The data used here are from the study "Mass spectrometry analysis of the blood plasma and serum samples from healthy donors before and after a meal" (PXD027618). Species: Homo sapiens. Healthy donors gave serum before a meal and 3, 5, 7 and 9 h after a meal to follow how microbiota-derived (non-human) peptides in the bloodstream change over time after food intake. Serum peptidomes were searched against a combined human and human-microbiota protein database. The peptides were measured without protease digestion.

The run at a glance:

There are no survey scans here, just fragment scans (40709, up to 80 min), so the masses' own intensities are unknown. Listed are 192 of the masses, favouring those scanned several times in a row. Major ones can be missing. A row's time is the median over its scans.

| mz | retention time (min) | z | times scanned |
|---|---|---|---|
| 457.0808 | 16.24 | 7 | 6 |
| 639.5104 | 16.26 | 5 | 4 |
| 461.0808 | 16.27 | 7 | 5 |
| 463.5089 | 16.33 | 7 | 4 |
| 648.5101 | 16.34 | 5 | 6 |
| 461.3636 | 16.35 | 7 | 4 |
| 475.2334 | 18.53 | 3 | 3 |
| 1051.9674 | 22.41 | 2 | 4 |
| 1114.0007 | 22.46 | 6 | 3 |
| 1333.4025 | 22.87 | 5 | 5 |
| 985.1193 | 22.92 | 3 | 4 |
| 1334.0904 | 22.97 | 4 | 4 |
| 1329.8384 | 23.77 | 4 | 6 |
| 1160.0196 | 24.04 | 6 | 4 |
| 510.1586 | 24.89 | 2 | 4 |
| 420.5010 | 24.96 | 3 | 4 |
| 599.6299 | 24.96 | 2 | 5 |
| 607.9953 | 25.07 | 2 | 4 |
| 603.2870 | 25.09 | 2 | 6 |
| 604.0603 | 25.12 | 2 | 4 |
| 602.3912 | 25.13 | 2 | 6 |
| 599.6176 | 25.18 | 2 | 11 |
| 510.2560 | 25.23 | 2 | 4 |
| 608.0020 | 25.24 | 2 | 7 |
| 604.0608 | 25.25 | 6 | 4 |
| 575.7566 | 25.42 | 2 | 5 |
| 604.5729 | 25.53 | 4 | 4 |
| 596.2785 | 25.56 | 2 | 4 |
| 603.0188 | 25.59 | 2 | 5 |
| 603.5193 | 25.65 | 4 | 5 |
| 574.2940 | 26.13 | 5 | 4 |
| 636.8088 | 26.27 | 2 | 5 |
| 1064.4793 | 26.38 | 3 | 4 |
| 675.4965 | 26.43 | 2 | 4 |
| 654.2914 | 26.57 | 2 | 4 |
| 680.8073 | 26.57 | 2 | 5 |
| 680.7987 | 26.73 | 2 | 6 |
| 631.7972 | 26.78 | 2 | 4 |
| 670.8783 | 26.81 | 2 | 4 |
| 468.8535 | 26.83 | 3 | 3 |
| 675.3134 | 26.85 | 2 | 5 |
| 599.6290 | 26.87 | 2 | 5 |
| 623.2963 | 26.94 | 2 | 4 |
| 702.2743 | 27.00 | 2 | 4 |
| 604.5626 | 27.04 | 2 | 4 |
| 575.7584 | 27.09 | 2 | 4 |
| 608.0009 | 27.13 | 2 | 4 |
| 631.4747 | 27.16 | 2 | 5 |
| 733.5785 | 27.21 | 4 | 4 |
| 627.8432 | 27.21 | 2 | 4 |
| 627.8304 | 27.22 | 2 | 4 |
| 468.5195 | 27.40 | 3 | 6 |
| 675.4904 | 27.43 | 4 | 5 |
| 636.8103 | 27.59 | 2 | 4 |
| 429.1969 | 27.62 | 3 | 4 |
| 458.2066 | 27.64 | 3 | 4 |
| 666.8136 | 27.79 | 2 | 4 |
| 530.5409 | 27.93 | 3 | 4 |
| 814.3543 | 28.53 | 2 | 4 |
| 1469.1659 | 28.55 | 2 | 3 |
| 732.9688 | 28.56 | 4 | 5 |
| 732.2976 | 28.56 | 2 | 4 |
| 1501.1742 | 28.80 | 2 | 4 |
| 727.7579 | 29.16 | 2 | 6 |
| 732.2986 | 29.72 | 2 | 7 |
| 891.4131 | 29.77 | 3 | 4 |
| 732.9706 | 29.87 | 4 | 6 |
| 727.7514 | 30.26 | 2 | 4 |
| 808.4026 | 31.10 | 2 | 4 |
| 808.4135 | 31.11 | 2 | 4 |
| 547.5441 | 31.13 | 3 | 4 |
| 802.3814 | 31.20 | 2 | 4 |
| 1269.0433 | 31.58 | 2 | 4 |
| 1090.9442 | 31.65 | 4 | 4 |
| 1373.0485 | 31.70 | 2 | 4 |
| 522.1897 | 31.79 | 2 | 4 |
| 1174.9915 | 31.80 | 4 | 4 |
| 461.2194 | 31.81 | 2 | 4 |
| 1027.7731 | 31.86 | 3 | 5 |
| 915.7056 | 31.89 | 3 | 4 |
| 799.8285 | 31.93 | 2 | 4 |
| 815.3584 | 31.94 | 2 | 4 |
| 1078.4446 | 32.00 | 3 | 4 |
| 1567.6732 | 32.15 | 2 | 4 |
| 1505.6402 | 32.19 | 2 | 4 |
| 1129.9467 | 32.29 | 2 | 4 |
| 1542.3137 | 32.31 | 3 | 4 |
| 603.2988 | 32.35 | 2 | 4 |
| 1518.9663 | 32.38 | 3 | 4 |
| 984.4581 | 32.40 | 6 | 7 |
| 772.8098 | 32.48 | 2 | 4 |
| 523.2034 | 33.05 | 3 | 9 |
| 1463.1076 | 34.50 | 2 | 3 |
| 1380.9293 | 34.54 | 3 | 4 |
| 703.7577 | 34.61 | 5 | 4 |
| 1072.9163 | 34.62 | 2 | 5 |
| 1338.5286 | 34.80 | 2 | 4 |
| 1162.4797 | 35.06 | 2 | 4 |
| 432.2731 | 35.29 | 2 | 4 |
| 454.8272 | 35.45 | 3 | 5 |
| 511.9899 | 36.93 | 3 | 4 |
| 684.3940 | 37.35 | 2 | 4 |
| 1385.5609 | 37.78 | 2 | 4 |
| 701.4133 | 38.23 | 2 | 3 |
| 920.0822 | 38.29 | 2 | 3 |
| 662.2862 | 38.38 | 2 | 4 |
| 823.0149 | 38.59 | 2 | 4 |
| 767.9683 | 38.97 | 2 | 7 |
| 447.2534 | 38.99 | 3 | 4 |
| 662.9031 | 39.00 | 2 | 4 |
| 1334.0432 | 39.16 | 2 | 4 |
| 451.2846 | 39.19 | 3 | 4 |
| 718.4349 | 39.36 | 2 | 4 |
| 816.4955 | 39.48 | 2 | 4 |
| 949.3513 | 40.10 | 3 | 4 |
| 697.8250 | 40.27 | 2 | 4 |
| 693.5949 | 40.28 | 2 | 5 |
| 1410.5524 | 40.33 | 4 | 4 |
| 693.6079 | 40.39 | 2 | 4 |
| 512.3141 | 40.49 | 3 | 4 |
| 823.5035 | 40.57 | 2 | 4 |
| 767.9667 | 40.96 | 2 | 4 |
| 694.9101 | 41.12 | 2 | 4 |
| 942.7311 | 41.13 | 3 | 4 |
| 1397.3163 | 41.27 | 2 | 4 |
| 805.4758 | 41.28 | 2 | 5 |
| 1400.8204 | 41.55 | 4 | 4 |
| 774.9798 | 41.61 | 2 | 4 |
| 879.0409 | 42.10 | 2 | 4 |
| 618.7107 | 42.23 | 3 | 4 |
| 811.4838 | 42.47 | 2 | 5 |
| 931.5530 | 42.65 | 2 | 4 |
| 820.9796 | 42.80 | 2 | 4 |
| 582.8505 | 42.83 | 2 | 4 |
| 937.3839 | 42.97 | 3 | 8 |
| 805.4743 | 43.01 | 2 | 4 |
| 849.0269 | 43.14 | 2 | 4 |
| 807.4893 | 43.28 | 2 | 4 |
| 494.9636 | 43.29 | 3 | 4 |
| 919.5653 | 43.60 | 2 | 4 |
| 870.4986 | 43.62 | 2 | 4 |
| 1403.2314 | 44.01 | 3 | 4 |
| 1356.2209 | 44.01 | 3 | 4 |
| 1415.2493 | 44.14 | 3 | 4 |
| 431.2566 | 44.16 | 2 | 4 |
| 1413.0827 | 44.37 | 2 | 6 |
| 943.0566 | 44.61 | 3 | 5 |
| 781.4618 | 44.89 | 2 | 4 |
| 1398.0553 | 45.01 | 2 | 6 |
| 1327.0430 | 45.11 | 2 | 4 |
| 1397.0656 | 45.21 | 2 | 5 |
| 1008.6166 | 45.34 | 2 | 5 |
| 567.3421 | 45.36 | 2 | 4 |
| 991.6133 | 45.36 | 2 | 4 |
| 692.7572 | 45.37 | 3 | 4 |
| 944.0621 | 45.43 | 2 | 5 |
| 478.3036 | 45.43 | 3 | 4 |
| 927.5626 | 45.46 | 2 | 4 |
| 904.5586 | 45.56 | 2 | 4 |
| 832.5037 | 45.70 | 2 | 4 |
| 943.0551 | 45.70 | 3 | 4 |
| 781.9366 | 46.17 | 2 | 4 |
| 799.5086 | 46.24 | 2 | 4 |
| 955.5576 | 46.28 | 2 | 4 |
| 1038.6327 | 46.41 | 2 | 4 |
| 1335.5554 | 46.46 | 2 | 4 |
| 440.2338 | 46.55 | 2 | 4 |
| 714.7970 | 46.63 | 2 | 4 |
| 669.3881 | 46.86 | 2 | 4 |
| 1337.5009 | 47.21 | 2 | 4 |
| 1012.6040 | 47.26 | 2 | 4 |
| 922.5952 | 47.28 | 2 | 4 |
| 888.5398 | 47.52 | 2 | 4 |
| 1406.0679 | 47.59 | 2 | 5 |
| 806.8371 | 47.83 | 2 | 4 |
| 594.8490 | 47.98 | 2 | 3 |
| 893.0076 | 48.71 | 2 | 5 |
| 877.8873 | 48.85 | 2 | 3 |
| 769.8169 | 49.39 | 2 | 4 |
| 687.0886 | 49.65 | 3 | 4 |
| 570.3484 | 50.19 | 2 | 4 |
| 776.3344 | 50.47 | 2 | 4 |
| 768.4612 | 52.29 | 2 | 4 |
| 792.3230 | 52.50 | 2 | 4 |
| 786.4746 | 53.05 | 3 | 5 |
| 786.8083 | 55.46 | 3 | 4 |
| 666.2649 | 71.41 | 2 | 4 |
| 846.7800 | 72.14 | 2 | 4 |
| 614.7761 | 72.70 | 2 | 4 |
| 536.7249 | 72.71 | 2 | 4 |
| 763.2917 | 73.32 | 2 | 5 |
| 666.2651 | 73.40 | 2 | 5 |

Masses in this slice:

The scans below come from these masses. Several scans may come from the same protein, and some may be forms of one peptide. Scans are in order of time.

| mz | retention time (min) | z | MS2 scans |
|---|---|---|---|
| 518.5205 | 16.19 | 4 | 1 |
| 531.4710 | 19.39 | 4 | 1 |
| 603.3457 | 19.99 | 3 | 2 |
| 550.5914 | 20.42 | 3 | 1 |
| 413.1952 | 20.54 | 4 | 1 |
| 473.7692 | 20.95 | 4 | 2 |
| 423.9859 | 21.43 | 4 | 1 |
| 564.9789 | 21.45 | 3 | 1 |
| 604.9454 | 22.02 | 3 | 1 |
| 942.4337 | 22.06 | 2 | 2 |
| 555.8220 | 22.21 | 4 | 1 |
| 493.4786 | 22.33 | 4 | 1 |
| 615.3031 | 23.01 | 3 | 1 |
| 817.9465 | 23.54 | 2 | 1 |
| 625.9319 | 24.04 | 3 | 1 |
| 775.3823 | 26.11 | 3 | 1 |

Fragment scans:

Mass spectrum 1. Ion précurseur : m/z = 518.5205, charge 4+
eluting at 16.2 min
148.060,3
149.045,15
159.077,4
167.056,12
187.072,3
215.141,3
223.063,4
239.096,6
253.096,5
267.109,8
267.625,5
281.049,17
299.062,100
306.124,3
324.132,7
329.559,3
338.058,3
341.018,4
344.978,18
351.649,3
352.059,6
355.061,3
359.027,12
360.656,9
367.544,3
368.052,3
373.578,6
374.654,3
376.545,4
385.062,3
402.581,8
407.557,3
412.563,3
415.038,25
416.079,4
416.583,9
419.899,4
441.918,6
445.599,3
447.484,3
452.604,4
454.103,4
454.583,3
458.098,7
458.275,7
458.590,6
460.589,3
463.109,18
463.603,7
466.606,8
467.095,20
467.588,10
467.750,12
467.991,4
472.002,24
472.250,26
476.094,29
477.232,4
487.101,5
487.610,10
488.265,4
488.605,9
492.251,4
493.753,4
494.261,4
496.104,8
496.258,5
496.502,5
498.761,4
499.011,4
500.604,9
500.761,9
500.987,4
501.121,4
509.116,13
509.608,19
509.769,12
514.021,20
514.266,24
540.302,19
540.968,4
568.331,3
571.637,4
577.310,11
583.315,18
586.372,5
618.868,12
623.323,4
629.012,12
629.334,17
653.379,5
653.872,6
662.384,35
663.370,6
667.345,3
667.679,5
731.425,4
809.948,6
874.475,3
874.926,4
ID: ADHEGTHSTKRGHAKSRPV
Confidence in the match: 0.99
Source protein: Fibrinogen alpha chain (FGA, P02671)
Identified fragments: 159.077 -> a(2), 187.072 -> b(2), 215.141 -> y(2), 306.124 -> b(6)++, 324.132 -> b(3), 374.654 -> b(7)++, 441.918 -> y(12)+++, 458.275 -> y(4), 472.002 -> y(17)++++, 472.250 -> y(17)++++ M+1, 487.610 -> y(13)+++, 500.761 -> y(18)++++, 514.021 -> prec-H2O++++, 514.266 -> prec-NH3++++, 540.302 -> y(15)+++, 583.315 -> y(16)+++, 586.372 -> y(5), 618.868 -> y(11)++, 629.012 -> y(17)+++, 653.379 -> y(12)-H2O++, 653.872 -> y(12)-NH3++, 662.384 -> y(12)++, 667.345 -> y(18)+++, 667.679 -> y(18)+++ M+1, 809.948 -> y(15)++, 874.475 -> y(16)++

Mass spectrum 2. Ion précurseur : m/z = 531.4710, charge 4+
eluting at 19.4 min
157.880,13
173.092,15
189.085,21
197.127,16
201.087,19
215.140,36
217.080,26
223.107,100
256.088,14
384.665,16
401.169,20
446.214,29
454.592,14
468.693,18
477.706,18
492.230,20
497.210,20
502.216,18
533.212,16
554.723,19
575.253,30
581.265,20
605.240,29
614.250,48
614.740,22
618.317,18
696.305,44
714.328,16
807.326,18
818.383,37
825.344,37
ID: SYKMADEAGSEADHEGTHST
Confidence in the match: 0.90
Source protein: Fibrinogen alpha chain (FGA, P02671)
Identified fragments: 173.092 -> EA-CO internal, 189.085 -> y(2)-H2O, 201.087 -> EA internal, 223.107 -> y(4)++, 384.665 -> y(7)++, 468.693 -> b(9)-NH3++, 477.706 -> y(9)++, 492.230 -> b(4)-H2O, 502.216 -> y(5), 533.212 -> y(10)-H2O++, 581.265 -> b(5), 605.240 -> y(12)-H2O++, 614.250 -> y(12)++, 696.305 -> b(6), 807.326 -> y(16)++, 825.344 -> b(7)

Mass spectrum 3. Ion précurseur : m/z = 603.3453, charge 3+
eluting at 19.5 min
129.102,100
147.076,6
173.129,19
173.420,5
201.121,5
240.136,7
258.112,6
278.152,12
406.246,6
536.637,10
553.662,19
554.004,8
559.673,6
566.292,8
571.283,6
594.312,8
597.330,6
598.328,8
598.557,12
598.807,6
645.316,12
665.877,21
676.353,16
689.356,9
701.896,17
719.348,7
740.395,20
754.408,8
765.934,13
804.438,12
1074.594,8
ID: SLKKAFSRQNIEKKM
Confidence in the match: 0.90
Source protein: Caveolae-associated protein 2 (CAVIN2, O95810)
Identified fragments: 173.129 -> a(2), 201.121 -> b(2), 278.152 -> y(2), 406.246 -> y(3), 536.637 -> y(13)+++, 597.330 -> prec-H2O+++, 676.353 -> y(11)++, 701.896 -> b(12)++, 740.395 -> y(12)++, 765.934 -> b(13)++, 804.438 -> y(13)++

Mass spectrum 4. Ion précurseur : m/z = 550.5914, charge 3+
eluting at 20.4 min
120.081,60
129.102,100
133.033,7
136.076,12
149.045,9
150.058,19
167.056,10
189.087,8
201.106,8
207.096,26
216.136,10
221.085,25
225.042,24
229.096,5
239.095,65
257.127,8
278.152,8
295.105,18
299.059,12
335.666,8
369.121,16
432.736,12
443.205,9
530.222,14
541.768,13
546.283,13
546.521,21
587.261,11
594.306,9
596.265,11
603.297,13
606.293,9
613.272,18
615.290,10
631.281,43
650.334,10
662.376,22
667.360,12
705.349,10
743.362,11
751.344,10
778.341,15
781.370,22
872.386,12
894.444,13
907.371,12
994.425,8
ID: NRGDSTFESKSYKM
Confidence in the match: 0.99
Source protein: Fibrinogen alpha chain (FGA, P02671)
Identified fragments: 120.081 -> immonium F, 136.076 -> immonium Y, 150.058 -> y(1), 278.152 -> y(2), 443.205 -> b(4), 530.222 -> b(5), 596.265 -> b(11)-H2O++, 613.272 -> b(6)-H2O, 631.281 -> b(6), 743.362 -> y(6), 778.341 -> b(7), 994.425 -> b(9)

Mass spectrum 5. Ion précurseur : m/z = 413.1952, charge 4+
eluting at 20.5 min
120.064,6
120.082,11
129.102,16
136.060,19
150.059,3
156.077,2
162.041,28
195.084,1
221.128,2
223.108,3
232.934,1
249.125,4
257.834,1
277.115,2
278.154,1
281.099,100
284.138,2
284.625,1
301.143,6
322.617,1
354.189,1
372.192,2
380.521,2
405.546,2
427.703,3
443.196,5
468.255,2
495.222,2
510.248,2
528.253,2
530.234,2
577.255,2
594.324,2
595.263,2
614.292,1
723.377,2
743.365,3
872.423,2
The same neutral mass as scan 4, in a different charge state and at about the same time. Recurring here: that scan's b(4), b(5), y(1), y(2) and y(6).
ID: NRGDSTFESKSYKM
Confidence in the match: 0.99
Source protein: Fibrinogen alpha chain (FGA, P02671)
Identified fragments: 120.082 -> immonium F, 150.059 -> y(1), 156.077 -> b(3)-NH3++, 278.154 -> y(2), 372.192 -> y(6)++, 427.703 -> y(7)-H2O++, 443.196 -> b(4), 510.248 -> y(8)++, 528.253 -> y(4), 530.234 -> b(5), 743.365 -> y(6), 872.423 -> y(7)

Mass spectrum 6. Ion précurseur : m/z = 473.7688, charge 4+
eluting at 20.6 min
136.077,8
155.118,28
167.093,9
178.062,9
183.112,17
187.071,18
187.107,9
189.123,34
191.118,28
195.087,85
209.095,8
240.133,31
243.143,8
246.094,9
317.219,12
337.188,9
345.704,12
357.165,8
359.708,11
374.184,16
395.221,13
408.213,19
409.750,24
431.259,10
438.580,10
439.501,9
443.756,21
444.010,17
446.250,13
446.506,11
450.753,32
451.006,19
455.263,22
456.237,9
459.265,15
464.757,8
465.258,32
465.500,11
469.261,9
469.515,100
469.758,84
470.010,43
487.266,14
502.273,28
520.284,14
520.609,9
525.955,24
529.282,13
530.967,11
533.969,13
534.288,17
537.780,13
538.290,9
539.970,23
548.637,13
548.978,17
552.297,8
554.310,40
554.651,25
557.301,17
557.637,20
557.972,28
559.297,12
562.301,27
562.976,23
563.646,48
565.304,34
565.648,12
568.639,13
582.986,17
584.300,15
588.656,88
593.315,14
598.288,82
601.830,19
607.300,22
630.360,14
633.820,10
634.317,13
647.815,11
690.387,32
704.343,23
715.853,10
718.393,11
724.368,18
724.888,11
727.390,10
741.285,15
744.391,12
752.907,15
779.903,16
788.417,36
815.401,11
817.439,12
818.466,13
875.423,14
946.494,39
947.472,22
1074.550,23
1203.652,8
ID: KAFSRQNIEKKMNKLG
Confidence in the match: 0.99
Source protein: Caveolae-associated protein 2 (CAVIN2, O95810)
Identified fragments: 183.112 -> b(2)-NH3, 189.123 -> y(2), 317.219 -> y(3), 337.188 -> y(6)-NH3++, 345.704 -> y(6)++, 359.708 -> b(6)++, 374.184 -> KMN internal, 408.213 -> b(7)-NH3++, 409.750 -> y(7)++, 431.259 -> y(4), 464.757 -> b(8)-NH3++, 465.258 -> y(8)-H2O++, 469.261 -> prec-H2O++++, 469.515 -> prec-NH3++++, 487.266 -> MNKL internal, 525.955 -> b(13)+++, 529.282 -> b(9)-NH3++, 537.780 -> b(9)++, 562.301 -> y(5), 588.656 -> y(15)+++, 593.315 -> b(10)-NH3++, 601.830 -> b(10)++, 690.387 -> y(6), 718.393 -> b(6), 779.903 -> b(13)-NH3++, 788.417 -> b(13)++, 815.401 -> b(7)-NH3, 1074.550 -> b(9)

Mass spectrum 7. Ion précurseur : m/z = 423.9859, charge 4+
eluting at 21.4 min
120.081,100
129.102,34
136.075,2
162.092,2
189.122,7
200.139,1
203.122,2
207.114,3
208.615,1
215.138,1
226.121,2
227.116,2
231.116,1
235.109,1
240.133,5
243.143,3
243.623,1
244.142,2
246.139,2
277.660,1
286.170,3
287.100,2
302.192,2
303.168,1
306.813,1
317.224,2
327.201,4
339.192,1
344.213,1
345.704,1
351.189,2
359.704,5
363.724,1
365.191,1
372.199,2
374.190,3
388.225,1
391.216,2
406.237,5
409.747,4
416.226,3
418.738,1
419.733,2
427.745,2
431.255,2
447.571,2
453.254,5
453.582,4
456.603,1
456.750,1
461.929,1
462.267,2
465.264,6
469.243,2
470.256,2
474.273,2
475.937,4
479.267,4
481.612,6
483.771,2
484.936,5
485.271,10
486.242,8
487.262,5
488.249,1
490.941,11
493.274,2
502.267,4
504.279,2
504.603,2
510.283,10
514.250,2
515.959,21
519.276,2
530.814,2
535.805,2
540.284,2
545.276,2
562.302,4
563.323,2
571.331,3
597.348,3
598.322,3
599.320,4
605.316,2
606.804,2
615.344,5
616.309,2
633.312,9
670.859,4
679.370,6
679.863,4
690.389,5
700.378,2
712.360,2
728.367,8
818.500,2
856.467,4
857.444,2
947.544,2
Relative to scan 6, the neutral mass is about 199.13 Da lighter. The peaks in common include that scan's y(2), y(3), y(4), y(5), y(6), y(6)++ and y(7)++. Moved by the same mass, divided by the ion's charge: that scan's b(10)++ to 502.267 (b(8)++ here).
ID: FSRQNIEKKMNKLG
Confidence in the match: 0.99
Source protein: Caveolae-associated protein 2 (CAVIN2, O95810)
Identified fragments: 120.081 -> immonium F, 189.122 -> y(2), 207.114 -> a(2), 235.109 -> b(2), 244.142 -> SR internal, 317.224 -> y(3), 345.704 -> y(6)++, 365.191 -> b(6)-NH3++, 372.199 -> SRQ internal, 374.190 -> KMN internal, 391.216 -> b(3), 409.747 -> y(7)++, 419.733 -> prec-NH3++++, 431.255 -> y(4), 465.264 -> y(8)-H2O++, 474.273 -> y(8)++, 485.271 -> NIEK internal, 486.242 -> SRQN internal, 493.274 -> b(8)-H2O++, 502.267 -> b(8)++, 515.959 -> y(13)+++, 519.276 -> b(4), 530.814 -> y(9)++, 545.276 -> y(5)-NH3, 562.302 -> y(5), 605.316 -> a(5), 633.312 -> b(5), 679.863 -> b(11)-H2O++, 690.389 -> y(6), 818.500 -> y(7), 947.544 -> y(8)

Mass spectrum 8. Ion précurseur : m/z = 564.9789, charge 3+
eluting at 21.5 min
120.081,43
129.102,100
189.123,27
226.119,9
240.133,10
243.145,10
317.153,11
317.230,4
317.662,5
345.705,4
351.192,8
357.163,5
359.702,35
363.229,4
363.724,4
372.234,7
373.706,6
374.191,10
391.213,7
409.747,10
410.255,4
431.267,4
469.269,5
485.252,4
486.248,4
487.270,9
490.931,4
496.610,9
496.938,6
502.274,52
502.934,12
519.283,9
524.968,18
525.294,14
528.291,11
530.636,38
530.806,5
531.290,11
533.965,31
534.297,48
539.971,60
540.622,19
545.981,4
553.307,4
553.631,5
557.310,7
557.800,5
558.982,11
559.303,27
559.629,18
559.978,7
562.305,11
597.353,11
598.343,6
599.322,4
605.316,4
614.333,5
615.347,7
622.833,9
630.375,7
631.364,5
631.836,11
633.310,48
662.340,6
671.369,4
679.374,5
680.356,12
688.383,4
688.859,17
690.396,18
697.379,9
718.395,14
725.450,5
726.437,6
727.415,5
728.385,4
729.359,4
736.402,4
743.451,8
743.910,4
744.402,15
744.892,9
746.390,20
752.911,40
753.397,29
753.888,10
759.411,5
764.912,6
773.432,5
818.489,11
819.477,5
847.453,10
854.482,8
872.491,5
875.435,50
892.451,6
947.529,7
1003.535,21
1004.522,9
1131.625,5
Same neutral mass as scan 7, in a different charge state and at about the same time. The peaks in common include that scan's y(2), y(5), y(6), y(6)++, y(7), y(7)++, y(8) and y(9)++.
ID: FSRQNIEKKMNKLG
Confidence in the match: 0.99
Source protein: Caveolae-associated protein 2 (CAVIN2, O95810)
Identified fragments: 120.081 -> immonium F, 189.123 -> y(2), 243.145 -> NK internal, 317.153 -> b(5)++, 345.705 -> y(6)++, 373.706 -> b(6)++, 391.213 -> b(3), 409.747 -> y(7)++, 431.267 -> y(4), 487.270 -> MNKL internal, 502.274 -> b(8)++, 530.806 -> y(9)++, 557.310 -> b(9)-H2O++, 557.800 -> b(9)-NH3++, 558.982 -> prec-H2O+++, 559.303 -> prec-NH3+++, 562.305 -> y(5), 605.316 -> a(5), 622.833 -> b(10)-H2O++, 631.836 -> b(10)++, 633.310 -> b(5), 680.356 -> b(11)-NH3++, 688.859 -> b(11)++, 690.396 -> y(6), 718.395 -> a(6), 728.385 -> b(6)-H2O, 729.359 -> b(6)-NH3, 743.910 -> b(12)-H2O++, 744.402 -> b(12)-NH3++, 746.390 -> b(6), 752.911 -> b(12)++, 764.912 -> y(13)-NH3++, 773.432 -> y(13)++, 818.489 -> y(7), 875.435 -> b(7), 947.529 -> y(8), 1003.535 -> b(8), 1131.625 -> b(9)

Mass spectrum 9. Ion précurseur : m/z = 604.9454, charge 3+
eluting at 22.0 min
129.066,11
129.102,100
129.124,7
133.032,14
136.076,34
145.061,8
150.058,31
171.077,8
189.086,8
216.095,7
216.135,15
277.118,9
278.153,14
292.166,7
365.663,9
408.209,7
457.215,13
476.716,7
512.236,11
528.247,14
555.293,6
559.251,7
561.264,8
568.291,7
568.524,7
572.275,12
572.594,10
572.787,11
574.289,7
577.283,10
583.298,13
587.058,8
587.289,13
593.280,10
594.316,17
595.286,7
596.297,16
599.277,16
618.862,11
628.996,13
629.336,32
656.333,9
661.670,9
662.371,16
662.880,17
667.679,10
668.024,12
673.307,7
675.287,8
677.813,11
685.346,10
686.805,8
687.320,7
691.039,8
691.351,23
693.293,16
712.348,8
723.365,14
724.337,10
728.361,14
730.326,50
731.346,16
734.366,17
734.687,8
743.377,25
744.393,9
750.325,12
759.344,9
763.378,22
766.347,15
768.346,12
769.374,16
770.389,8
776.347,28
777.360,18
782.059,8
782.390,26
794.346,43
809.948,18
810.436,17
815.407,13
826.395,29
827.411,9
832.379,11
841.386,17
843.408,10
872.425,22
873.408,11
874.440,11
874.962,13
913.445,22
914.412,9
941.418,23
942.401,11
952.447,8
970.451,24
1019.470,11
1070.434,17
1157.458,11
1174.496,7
Relative to scan 4, this peptide measures about 163.06 Da heavier. Shared peaks include that scan's y(1), y(2) and y(6). Moved by the same mass: that scan's b(5) to 693.293 (b(6) here), b(6) to 794.346 (b(7) here), b(7) to 941.418 (b(8) here).
ID: YNRGDSTFESKSYKM
Confidence in the match: 0.99
Source protein: Fibrinogen alpha chain (FGA, P02671)
Identified fragments: 136.076 -> immonium Y, 150.058 -> y(1), 278.153 -> y(2), 528.247 -> y(4), 595.286 -> y(10)-H2O++, 599.277 -> prec-NH3+++, 656.333 -> y(5), 675.287 -> b(6)-H2O, 677.813 -> b(12)-H2O++, 686.805 -> b(12)++, 693.293 -> b(6), 743.377 -> y(6), 759.344 -> b(13)-H2O++, 766.347 -> a(7), 768.346 -> b(13)++, 776.347 -> b(7)-H2O, 794.346 -> b(7), 832.379 -> b(14)++, 872.425 -> y(7), 941.418 -> b(8), 1019.470 -> y(8), 1070.434 -> b(9)

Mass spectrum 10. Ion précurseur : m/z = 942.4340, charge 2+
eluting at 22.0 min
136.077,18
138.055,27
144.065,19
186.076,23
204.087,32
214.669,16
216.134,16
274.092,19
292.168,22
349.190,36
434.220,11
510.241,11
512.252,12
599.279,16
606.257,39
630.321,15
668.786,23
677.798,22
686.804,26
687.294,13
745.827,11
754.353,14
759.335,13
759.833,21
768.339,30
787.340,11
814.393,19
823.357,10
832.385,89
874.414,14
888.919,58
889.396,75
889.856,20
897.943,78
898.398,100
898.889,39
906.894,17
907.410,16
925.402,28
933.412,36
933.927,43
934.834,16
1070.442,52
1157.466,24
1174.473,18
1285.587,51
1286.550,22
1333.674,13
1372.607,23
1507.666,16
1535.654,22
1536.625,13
Against scan 9, this peptide measures about 71.04 Da heavier. Shared peaks include scan 9's b(9), b(12)++, b(13)++ and b(14)++. Shifted by that mass: that scan's y(2) to 349.190 (y(3) here), y(4) to 599.279 (y(5) here).
ID: YNRGDSTFESKSYKMA
Confidence in the match: 0.99
Source protein: Fibrinogen alpha chain (FGA, P02671)
Identified fragments: 136.077 -> immonium Y, 216.134 -> SK internal, 349.190 -> y(3), 434.220 -> b(3), 512.252 -> y(4), 599.279 -> y(5), 606.257 -> b(5), 677.798 -> b(12)-H2O++, 686.804 -> b(12)++, 759.335 -> b(13)-H2O++, 759.833 -> b(13)-NH3++, 768.339 -> b(13)++, 814.393 -> y(7), 832.385 -> b(14)++, 888.919 -> b(15)-H2O++, 889.396 -> b(15)-NH3++, 933.412 -> prec-H2O++, 933.927 -> prec-NH3++, 1070.442 -> b(9), 1157.466 -> b(10), 1285.587 -> b(11), 1372.607 -> b(12), 1507.666 -> a(13), 1535.654 -> b(13)

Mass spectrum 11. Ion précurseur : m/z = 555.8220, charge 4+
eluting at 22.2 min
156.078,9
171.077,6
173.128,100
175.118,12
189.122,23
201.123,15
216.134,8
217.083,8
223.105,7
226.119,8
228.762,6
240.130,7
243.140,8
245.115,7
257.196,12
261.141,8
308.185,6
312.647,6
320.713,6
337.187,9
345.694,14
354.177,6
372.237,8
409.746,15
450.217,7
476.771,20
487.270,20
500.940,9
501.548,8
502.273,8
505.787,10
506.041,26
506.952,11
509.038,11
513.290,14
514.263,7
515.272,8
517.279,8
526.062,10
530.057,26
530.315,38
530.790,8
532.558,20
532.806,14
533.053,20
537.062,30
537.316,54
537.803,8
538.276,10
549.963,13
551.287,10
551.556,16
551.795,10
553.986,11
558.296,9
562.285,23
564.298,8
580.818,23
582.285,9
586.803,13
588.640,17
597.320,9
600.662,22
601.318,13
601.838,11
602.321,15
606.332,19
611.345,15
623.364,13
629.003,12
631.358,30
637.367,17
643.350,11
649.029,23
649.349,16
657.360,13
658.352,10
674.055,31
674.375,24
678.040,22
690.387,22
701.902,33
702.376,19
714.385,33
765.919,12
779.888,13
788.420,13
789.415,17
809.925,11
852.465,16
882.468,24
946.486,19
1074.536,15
Relative to scan 6, the neutral mass is about 328.21 Da heavier. Recurring here: scan 6's y(2), y(6) and y(7)++. Moved by the same mass, divided by the ion's charge: that scan's b(9)++ to 701.902 (b(12)++ here).
ID: SLKKAFSRQNIEKKMNKLG
Confidence in the match: 0.90
Source protein: Caveolae-associated protein 2 (CAVIN2, O95810)
Identified fragments: 173.128 -> a(2), 189.122 -> y(2), 201.123 -> b(2), 216.134 -> y(4)++, 337.187 -> y(6)-NH3++, 409.746 -> y(7)++, 487.270 -> MNKL internal, 505.787 -> y(17)++++, 517.279 -> EKKM internal, 551.556 -> prec-NH3++++, 631.358 -> y(16)+++, 637.367 -> b(11)++, 643.350 -> y(11)-NH3++, 674.055 -> y(17)+++, 690.387 -> y(6), 701.902 -> b(12)++, 882.468 -> y(15)++

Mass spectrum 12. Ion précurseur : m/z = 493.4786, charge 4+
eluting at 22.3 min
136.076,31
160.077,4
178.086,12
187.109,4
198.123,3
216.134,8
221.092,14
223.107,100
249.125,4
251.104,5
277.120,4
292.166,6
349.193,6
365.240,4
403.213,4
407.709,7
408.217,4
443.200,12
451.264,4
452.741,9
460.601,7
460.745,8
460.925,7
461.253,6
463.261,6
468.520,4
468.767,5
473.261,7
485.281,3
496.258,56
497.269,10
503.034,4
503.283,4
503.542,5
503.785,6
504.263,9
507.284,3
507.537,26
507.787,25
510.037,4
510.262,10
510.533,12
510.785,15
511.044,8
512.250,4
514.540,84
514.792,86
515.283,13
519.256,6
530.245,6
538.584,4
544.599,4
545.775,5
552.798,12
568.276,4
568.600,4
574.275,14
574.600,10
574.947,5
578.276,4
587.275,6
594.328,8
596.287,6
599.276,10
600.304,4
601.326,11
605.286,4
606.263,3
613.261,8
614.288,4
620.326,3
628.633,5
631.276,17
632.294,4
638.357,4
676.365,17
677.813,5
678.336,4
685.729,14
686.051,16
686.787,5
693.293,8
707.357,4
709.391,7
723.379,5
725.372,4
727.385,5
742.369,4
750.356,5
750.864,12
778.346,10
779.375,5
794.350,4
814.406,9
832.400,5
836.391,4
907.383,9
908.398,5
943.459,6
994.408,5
Against scan 10, the neutral mass is about 87.03 Da heavier. Recurring here: that scan's y(3), y(4), y(5) and y(7). Moved by the same mass: that scan's b(5) to 693.293 (b(6) here).
ID: SYNRGDSTFESKSYKMA
Confidence in the match: 0.99
Source protein: Fibrinogen alpha chain (FGA, P02671)
Identified fragments: 136.076 -> immonium Y, 221.092 -> y(2), 223.107 -> a(2), 251.104 -> b(2), 349.193 -> y(3), 407.709 -> y(7)++, 443.200 -> NRGD internal, 512.250 -> y(4), 545.775 -> y(9)++, 574.275 -> y(15)+++, 578.276 -> b(5), 587.275 -> y(10)-H2O++, 596.287 -> y(10)++, 599.276 -> y(5), 628.633 -> y(16)+++, 677.813 -> b(12)-H2O++, 693.293 -> b(6), 727.385 -> y(6), 814.406 -> y(7), 943.459 -> y(8)

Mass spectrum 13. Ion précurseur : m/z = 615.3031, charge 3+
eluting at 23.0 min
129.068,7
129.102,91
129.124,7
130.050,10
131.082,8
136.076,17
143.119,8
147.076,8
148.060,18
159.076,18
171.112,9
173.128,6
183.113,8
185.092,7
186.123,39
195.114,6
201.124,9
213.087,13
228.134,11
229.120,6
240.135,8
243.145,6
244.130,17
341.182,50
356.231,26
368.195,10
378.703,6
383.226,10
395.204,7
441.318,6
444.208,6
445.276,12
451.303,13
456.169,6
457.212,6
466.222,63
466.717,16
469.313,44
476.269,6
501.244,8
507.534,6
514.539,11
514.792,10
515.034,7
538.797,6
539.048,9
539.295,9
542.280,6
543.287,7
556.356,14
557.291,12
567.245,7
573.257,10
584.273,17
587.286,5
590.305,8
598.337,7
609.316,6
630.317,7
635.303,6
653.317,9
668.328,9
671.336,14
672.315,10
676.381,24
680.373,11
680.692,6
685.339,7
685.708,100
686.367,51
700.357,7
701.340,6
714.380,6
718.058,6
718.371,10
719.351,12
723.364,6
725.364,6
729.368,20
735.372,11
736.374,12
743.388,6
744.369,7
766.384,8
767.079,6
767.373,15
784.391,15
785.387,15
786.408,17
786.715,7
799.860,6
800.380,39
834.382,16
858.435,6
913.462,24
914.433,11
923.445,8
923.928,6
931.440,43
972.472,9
ID: GAVEGKEELPDENKSLE
Confidence in the match: 0.99
Source protein: Caveolae-associated protein 2 (CAVIN2, O95810)
Identified fragments: 129.068 -> b(2), 130.050 -> y(1)-H2O, 148.060 -> y(1), 228.134 -> b(3), 444.208 -> EGKE internal, 457.212 -> y(8)-H2O++, 466.222 -> y(8)++, 476.269 -> y(4), 587.286 -> y(10)++, 590.305 -> y(5), 653.317 -> b(7)-H2O, 671.336 -> b(7), 701.340 -> y(6)-H2O, 719.351 -> y(6), 735.372 -> y(13)-H2O++, 744.369 -> y(13)++, 800.380 -> b(8), 834.382 -> y(7), 858.435 -> y(15)++, 913.462 -> b(9), 931.440 -> y(8)

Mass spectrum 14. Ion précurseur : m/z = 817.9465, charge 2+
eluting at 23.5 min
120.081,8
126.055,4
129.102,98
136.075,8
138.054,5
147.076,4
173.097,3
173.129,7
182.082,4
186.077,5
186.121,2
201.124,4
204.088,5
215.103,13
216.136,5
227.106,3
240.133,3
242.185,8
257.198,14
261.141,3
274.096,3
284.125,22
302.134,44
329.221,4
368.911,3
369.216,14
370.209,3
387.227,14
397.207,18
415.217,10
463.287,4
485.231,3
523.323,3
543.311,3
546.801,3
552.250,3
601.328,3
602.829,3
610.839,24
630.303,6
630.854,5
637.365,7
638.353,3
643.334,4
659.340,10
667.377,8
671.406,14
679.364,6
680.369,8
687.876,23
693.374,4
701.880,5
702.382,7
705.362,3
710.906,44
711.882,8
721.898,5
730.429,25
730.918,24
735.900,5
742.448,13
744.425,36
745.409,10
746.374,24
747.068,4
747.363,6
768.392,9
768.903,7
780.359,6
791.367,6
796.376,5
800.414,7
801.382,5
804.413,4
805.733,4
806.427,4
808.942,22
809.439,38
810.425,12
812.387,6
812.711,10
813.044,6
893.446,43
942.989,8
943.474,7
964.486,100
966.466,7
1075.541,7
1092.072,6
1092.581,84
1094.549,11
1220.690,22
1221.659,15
ID: VDSLKKAFSRQNIE
Confidence in the match: 0.99
Source protein: Caveolae-associated protein 2 (CAVIN2, O95810)
Identified fragments: 120.081 -> immonium F, 173.129 -> SL-CO internal, 201.124 -> SL internal, 215.103 -> b(2), 242.185 -> LK internal, 257.198 -> KK internal, 261.141 -> y(2), 284.125 -> b(3)-H2O, 302.134 -> b(3), 397.207 -> b(4)-H2O, 415.217 -> b(4), 485.231 -> y(4)-H2O, 543.311 -> b(5), 546.801 -> y(9)++, 610.839 -> y(10)++, 630.854 -> b(11)++, 659.340 -> y(5), 667.377 -> y(11)++, 671.406 -> b(6), 679.364 -> b(12)-NH3++, 687.876 -> b(12)++, 701.880 -> y(12)-H2O++, 702.382 -> y(12)-NH3++, 710.906 -> y(12)++, 735.900 -> b(13)-NH3++, 742.448 -> b(7), 744.425 -> b(13)++, 746.374 -> y(6), 808.942 -> prec-H2O++, 809.439 -> prec-NH3++, 893.446 -> y(7), 964.486 -> y(8), 1075.541 -> y(9)-NH3, 1092.581 -> y(9), 1220.690 -> y(10)

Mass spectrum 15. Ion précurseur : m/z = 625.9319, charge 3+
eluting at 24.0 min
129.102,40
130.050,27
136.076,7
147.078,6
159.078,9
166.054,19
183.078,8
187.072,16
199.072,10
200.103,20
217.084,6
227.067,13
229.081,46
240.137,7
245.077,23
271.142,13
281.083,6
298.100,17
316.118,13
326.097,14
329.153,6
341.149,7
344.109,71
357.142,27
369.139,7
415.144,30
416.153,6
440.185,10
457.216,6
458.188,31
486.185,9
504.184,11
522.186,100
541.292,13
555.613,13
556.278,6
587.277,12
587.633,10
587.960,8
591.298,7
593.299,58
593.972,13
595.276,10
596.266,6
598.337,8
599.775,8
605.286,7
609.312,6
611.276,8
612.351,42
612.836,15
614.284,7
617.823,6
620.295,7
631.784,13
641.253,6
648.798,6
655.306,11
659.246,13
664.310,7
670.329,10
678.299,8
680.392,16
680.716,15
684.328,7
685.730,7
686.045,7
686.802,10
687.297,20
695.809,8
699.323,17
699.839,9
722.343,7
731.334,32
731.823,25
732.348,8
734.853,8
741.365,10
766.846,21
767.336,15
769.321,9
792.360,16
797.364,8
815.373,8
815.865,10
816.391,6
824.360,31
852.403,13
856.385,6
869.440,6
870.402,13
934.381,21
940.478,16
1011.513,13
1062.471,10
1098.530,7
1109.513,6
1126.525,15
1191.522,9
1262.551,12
ID: [Acetyl]-GEDAAQAEKFQHPGSDM[Oxidation]
Confidence in the match: 0.99
Source protein: Caveolae-associated protein 2 (CAVIN2, O95810)
Identified fragments: 166.054 -> y(1), 217.084 -> y(2)-CH4SO, 229.081 -> b(2), 271.142 -> AAQ internal, 281.083 -> y(2), 316.118 -> a(3), 326.097 -> b(3)-H2O, 344.109 -> b(3), 357.142 -> PGSD internal, 415.144 -> b(4), 458.188 -> a(5), 486.185 -> b(5), 504.184 -> y(5)-H2O, 522.186 -> y(5), 541.292 -> KFQH internal, 596.266 -> y(10)++, 631.784 -> y(11)++, 659.246 -> y(6), 686.802 -> y(12)-H2O++, 687.297 -> y(12)-NH3++, 695.809 -> y(12)++, 699.323 -> y(13)-CH4SO++, 731.334 -> y(13)++, 766.846 -> y(14)++, 792.360 -> y(15)-CH4SO++, 824.360 -> y(15)++, 934.381 -> y(8), 1062.471 -> y(9), 1191.522 -> y(10), 1262.551 -> y(11)

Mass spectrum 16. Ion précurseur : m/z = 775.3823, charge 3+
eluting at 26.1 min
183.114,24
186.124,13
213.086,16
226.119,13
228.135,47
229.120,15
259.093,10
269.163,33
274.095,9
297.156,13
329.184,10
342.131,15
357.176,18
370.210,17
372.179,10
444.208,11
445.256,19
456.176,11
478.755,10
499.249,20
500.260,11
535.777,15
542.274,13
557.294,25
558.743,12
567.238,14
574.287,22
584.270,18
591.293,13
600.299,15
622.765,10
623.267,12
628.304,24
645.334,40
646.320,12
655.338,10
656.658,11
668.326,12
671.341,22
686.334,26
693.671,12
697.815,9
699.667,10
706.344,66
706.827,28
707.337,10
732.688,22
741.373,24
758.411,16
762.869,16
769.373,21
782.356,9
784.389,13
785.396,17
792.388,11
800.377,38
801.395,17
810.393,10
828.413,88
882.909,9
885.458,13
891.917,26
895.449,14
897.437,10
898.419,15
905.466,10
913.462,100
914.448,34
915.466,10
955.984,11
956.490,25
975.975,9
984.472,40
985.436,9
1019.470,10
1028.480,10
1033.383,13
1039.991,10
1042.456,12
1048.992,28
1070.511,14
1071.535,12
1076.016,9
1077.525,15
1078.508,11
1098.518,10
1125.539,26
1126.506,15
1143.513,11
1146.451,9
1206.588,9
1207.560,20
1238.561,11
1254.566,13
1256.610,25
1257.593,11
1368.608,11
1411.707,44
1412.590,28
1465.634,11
Against scan 13, this peptide measures about 480.24 Da heavier. Recurring here: scan 13's b(3), b(7), b(8) and b(9). Shifted by that mass, divided by the ion's charge: scan 13's y(1) to 628.304 (y(5) here), y(4) to 956.490 (y(8) here), y(8)++ to 706.344 (y(12)++ here), y(13)++ to 984.472 (y(17)++ here).
ID: GAVEGKEELPDENKSLEETLH
Confidence in the match: 0.99
Source protein: Caveolae-associated protein 2 (CAVIN2, O95810)
Identified fragments: 186.124 -> GK internal, 213.086 -> PD internal, 228.135 -> b(3), 229.120 -> VE internal, 259.093 -> EE internal, 269.163 -> y(2), 329.184 -> a(4), 342.131 -> PDE internal, 357.176 -> b(4), 370.210 -> y(3), 444.208 -> EGKE internal, 478.755 -> y(8)++, 499.249 -> y(4), 535.777 -> y(9)++, 584.270 -> PDENK internal, 591.293 -> y(10)-H2O++, 600.299 -> y(10)++, 628.304 -> y(5), 671.341 -> b(7), 697.815 -> y(12)-NH3++, 699.667 -> y(18)+++, 706.344 -> y(12)++, 732.688 -> y(19)+++, 741.373 -> y(6), 762.869 -> y(13)++, 769.373 -> prec-H2O+++, 782.356 -> b(8)-H2O, 792.388 -> b(15)++, 800.377 -> b(8), 810.393 -> y(7)-H2O, 828.413 -> y(7), 882.909 -> y(15)-H2O++, 891.917 -> y(15)++, 895.449 -> b(9)-H2O, 913.462 -> b(9), 955.984 -> y(16)++, 956.490 -> y(8), 975.975 -> y(17)-NH3++, 984.472 -> y(17)++, 1019.470 -> b(19)-H2O++, 1028.480 -> b(19)++, 1039.991 -> y(18)-H2O++, 1048.992 -> y(18)++, 1076.016 -> b(20)-H2O++, 1098.518 -> y(19)++, 1125.539 -> b(11), 1254.566 -> b(12), 1368.608 -> b(13)

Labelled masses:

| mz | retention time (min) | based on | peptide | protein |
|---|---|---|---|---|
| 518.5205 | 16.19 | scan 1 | ADHEGTHSTKRGHAKSRPV | FGA |
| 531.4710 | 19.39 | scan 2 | SYKMADEAGSEADHEGTHST | FGA |
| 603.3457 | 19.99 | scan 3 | SLKKAFSRQNIEKKM | CAVIN2 |
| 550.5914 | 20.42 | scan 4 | NRGDSTFESKSYKM | FGA |
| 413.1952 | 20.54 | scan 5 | NRGDSTFESKSYKM | FGA |
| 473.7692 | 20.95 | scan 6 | KAFSRQNIEKKMNKLG | CAVIN2 |
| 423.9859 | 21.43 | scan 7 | FSRQNIEKKMNKLG | CAVIN2 |
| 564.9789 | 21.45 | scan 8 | FSRQNIEKKMNKLG | CAVIN2 |
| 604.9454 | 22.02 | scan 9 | YNRGDSTFESKSYKM | FGA |
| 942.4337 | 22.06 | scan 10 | YNRGDSTFESKSYKMA | FGA |
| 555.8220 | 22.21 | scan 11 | SLKKAFSRQNIEKKMNKLG | CAVIN2 |
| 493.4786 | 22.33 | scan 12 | SYNRGDSTFESKSYKMA | FGA |
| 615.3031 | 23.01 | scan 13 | GAVEGKEELPDENKSLE | CAVIN2 |
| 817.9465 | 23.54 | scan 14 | VDSLKKAFSRQNIE | CAVIN2 |
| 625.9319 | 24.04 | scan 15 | [Acetyl]-GEDAAQAEKFQHPGSDM[Oxidation] | CAVIN2 |
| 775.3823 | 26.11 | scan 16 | GAVEGKEELPDENKSLEETLH | CAVIN2 |

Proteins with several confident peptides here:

- Scans 1, 2, 4, 5, 9, 10 and 12: 6 peptides of Fibrinogen alpha chain (FGA, P02671). These scans cover residues 588-629 of its 866 residues.
- Scans 3, 6, 7, 8, 11, 13, 14, 15 and 16: 8 peptides of Caveolae-associated protein 2 (CAVIN2, O95810). These scans cover residues 2-18, 178-198 and 239-259 of its 425 residues.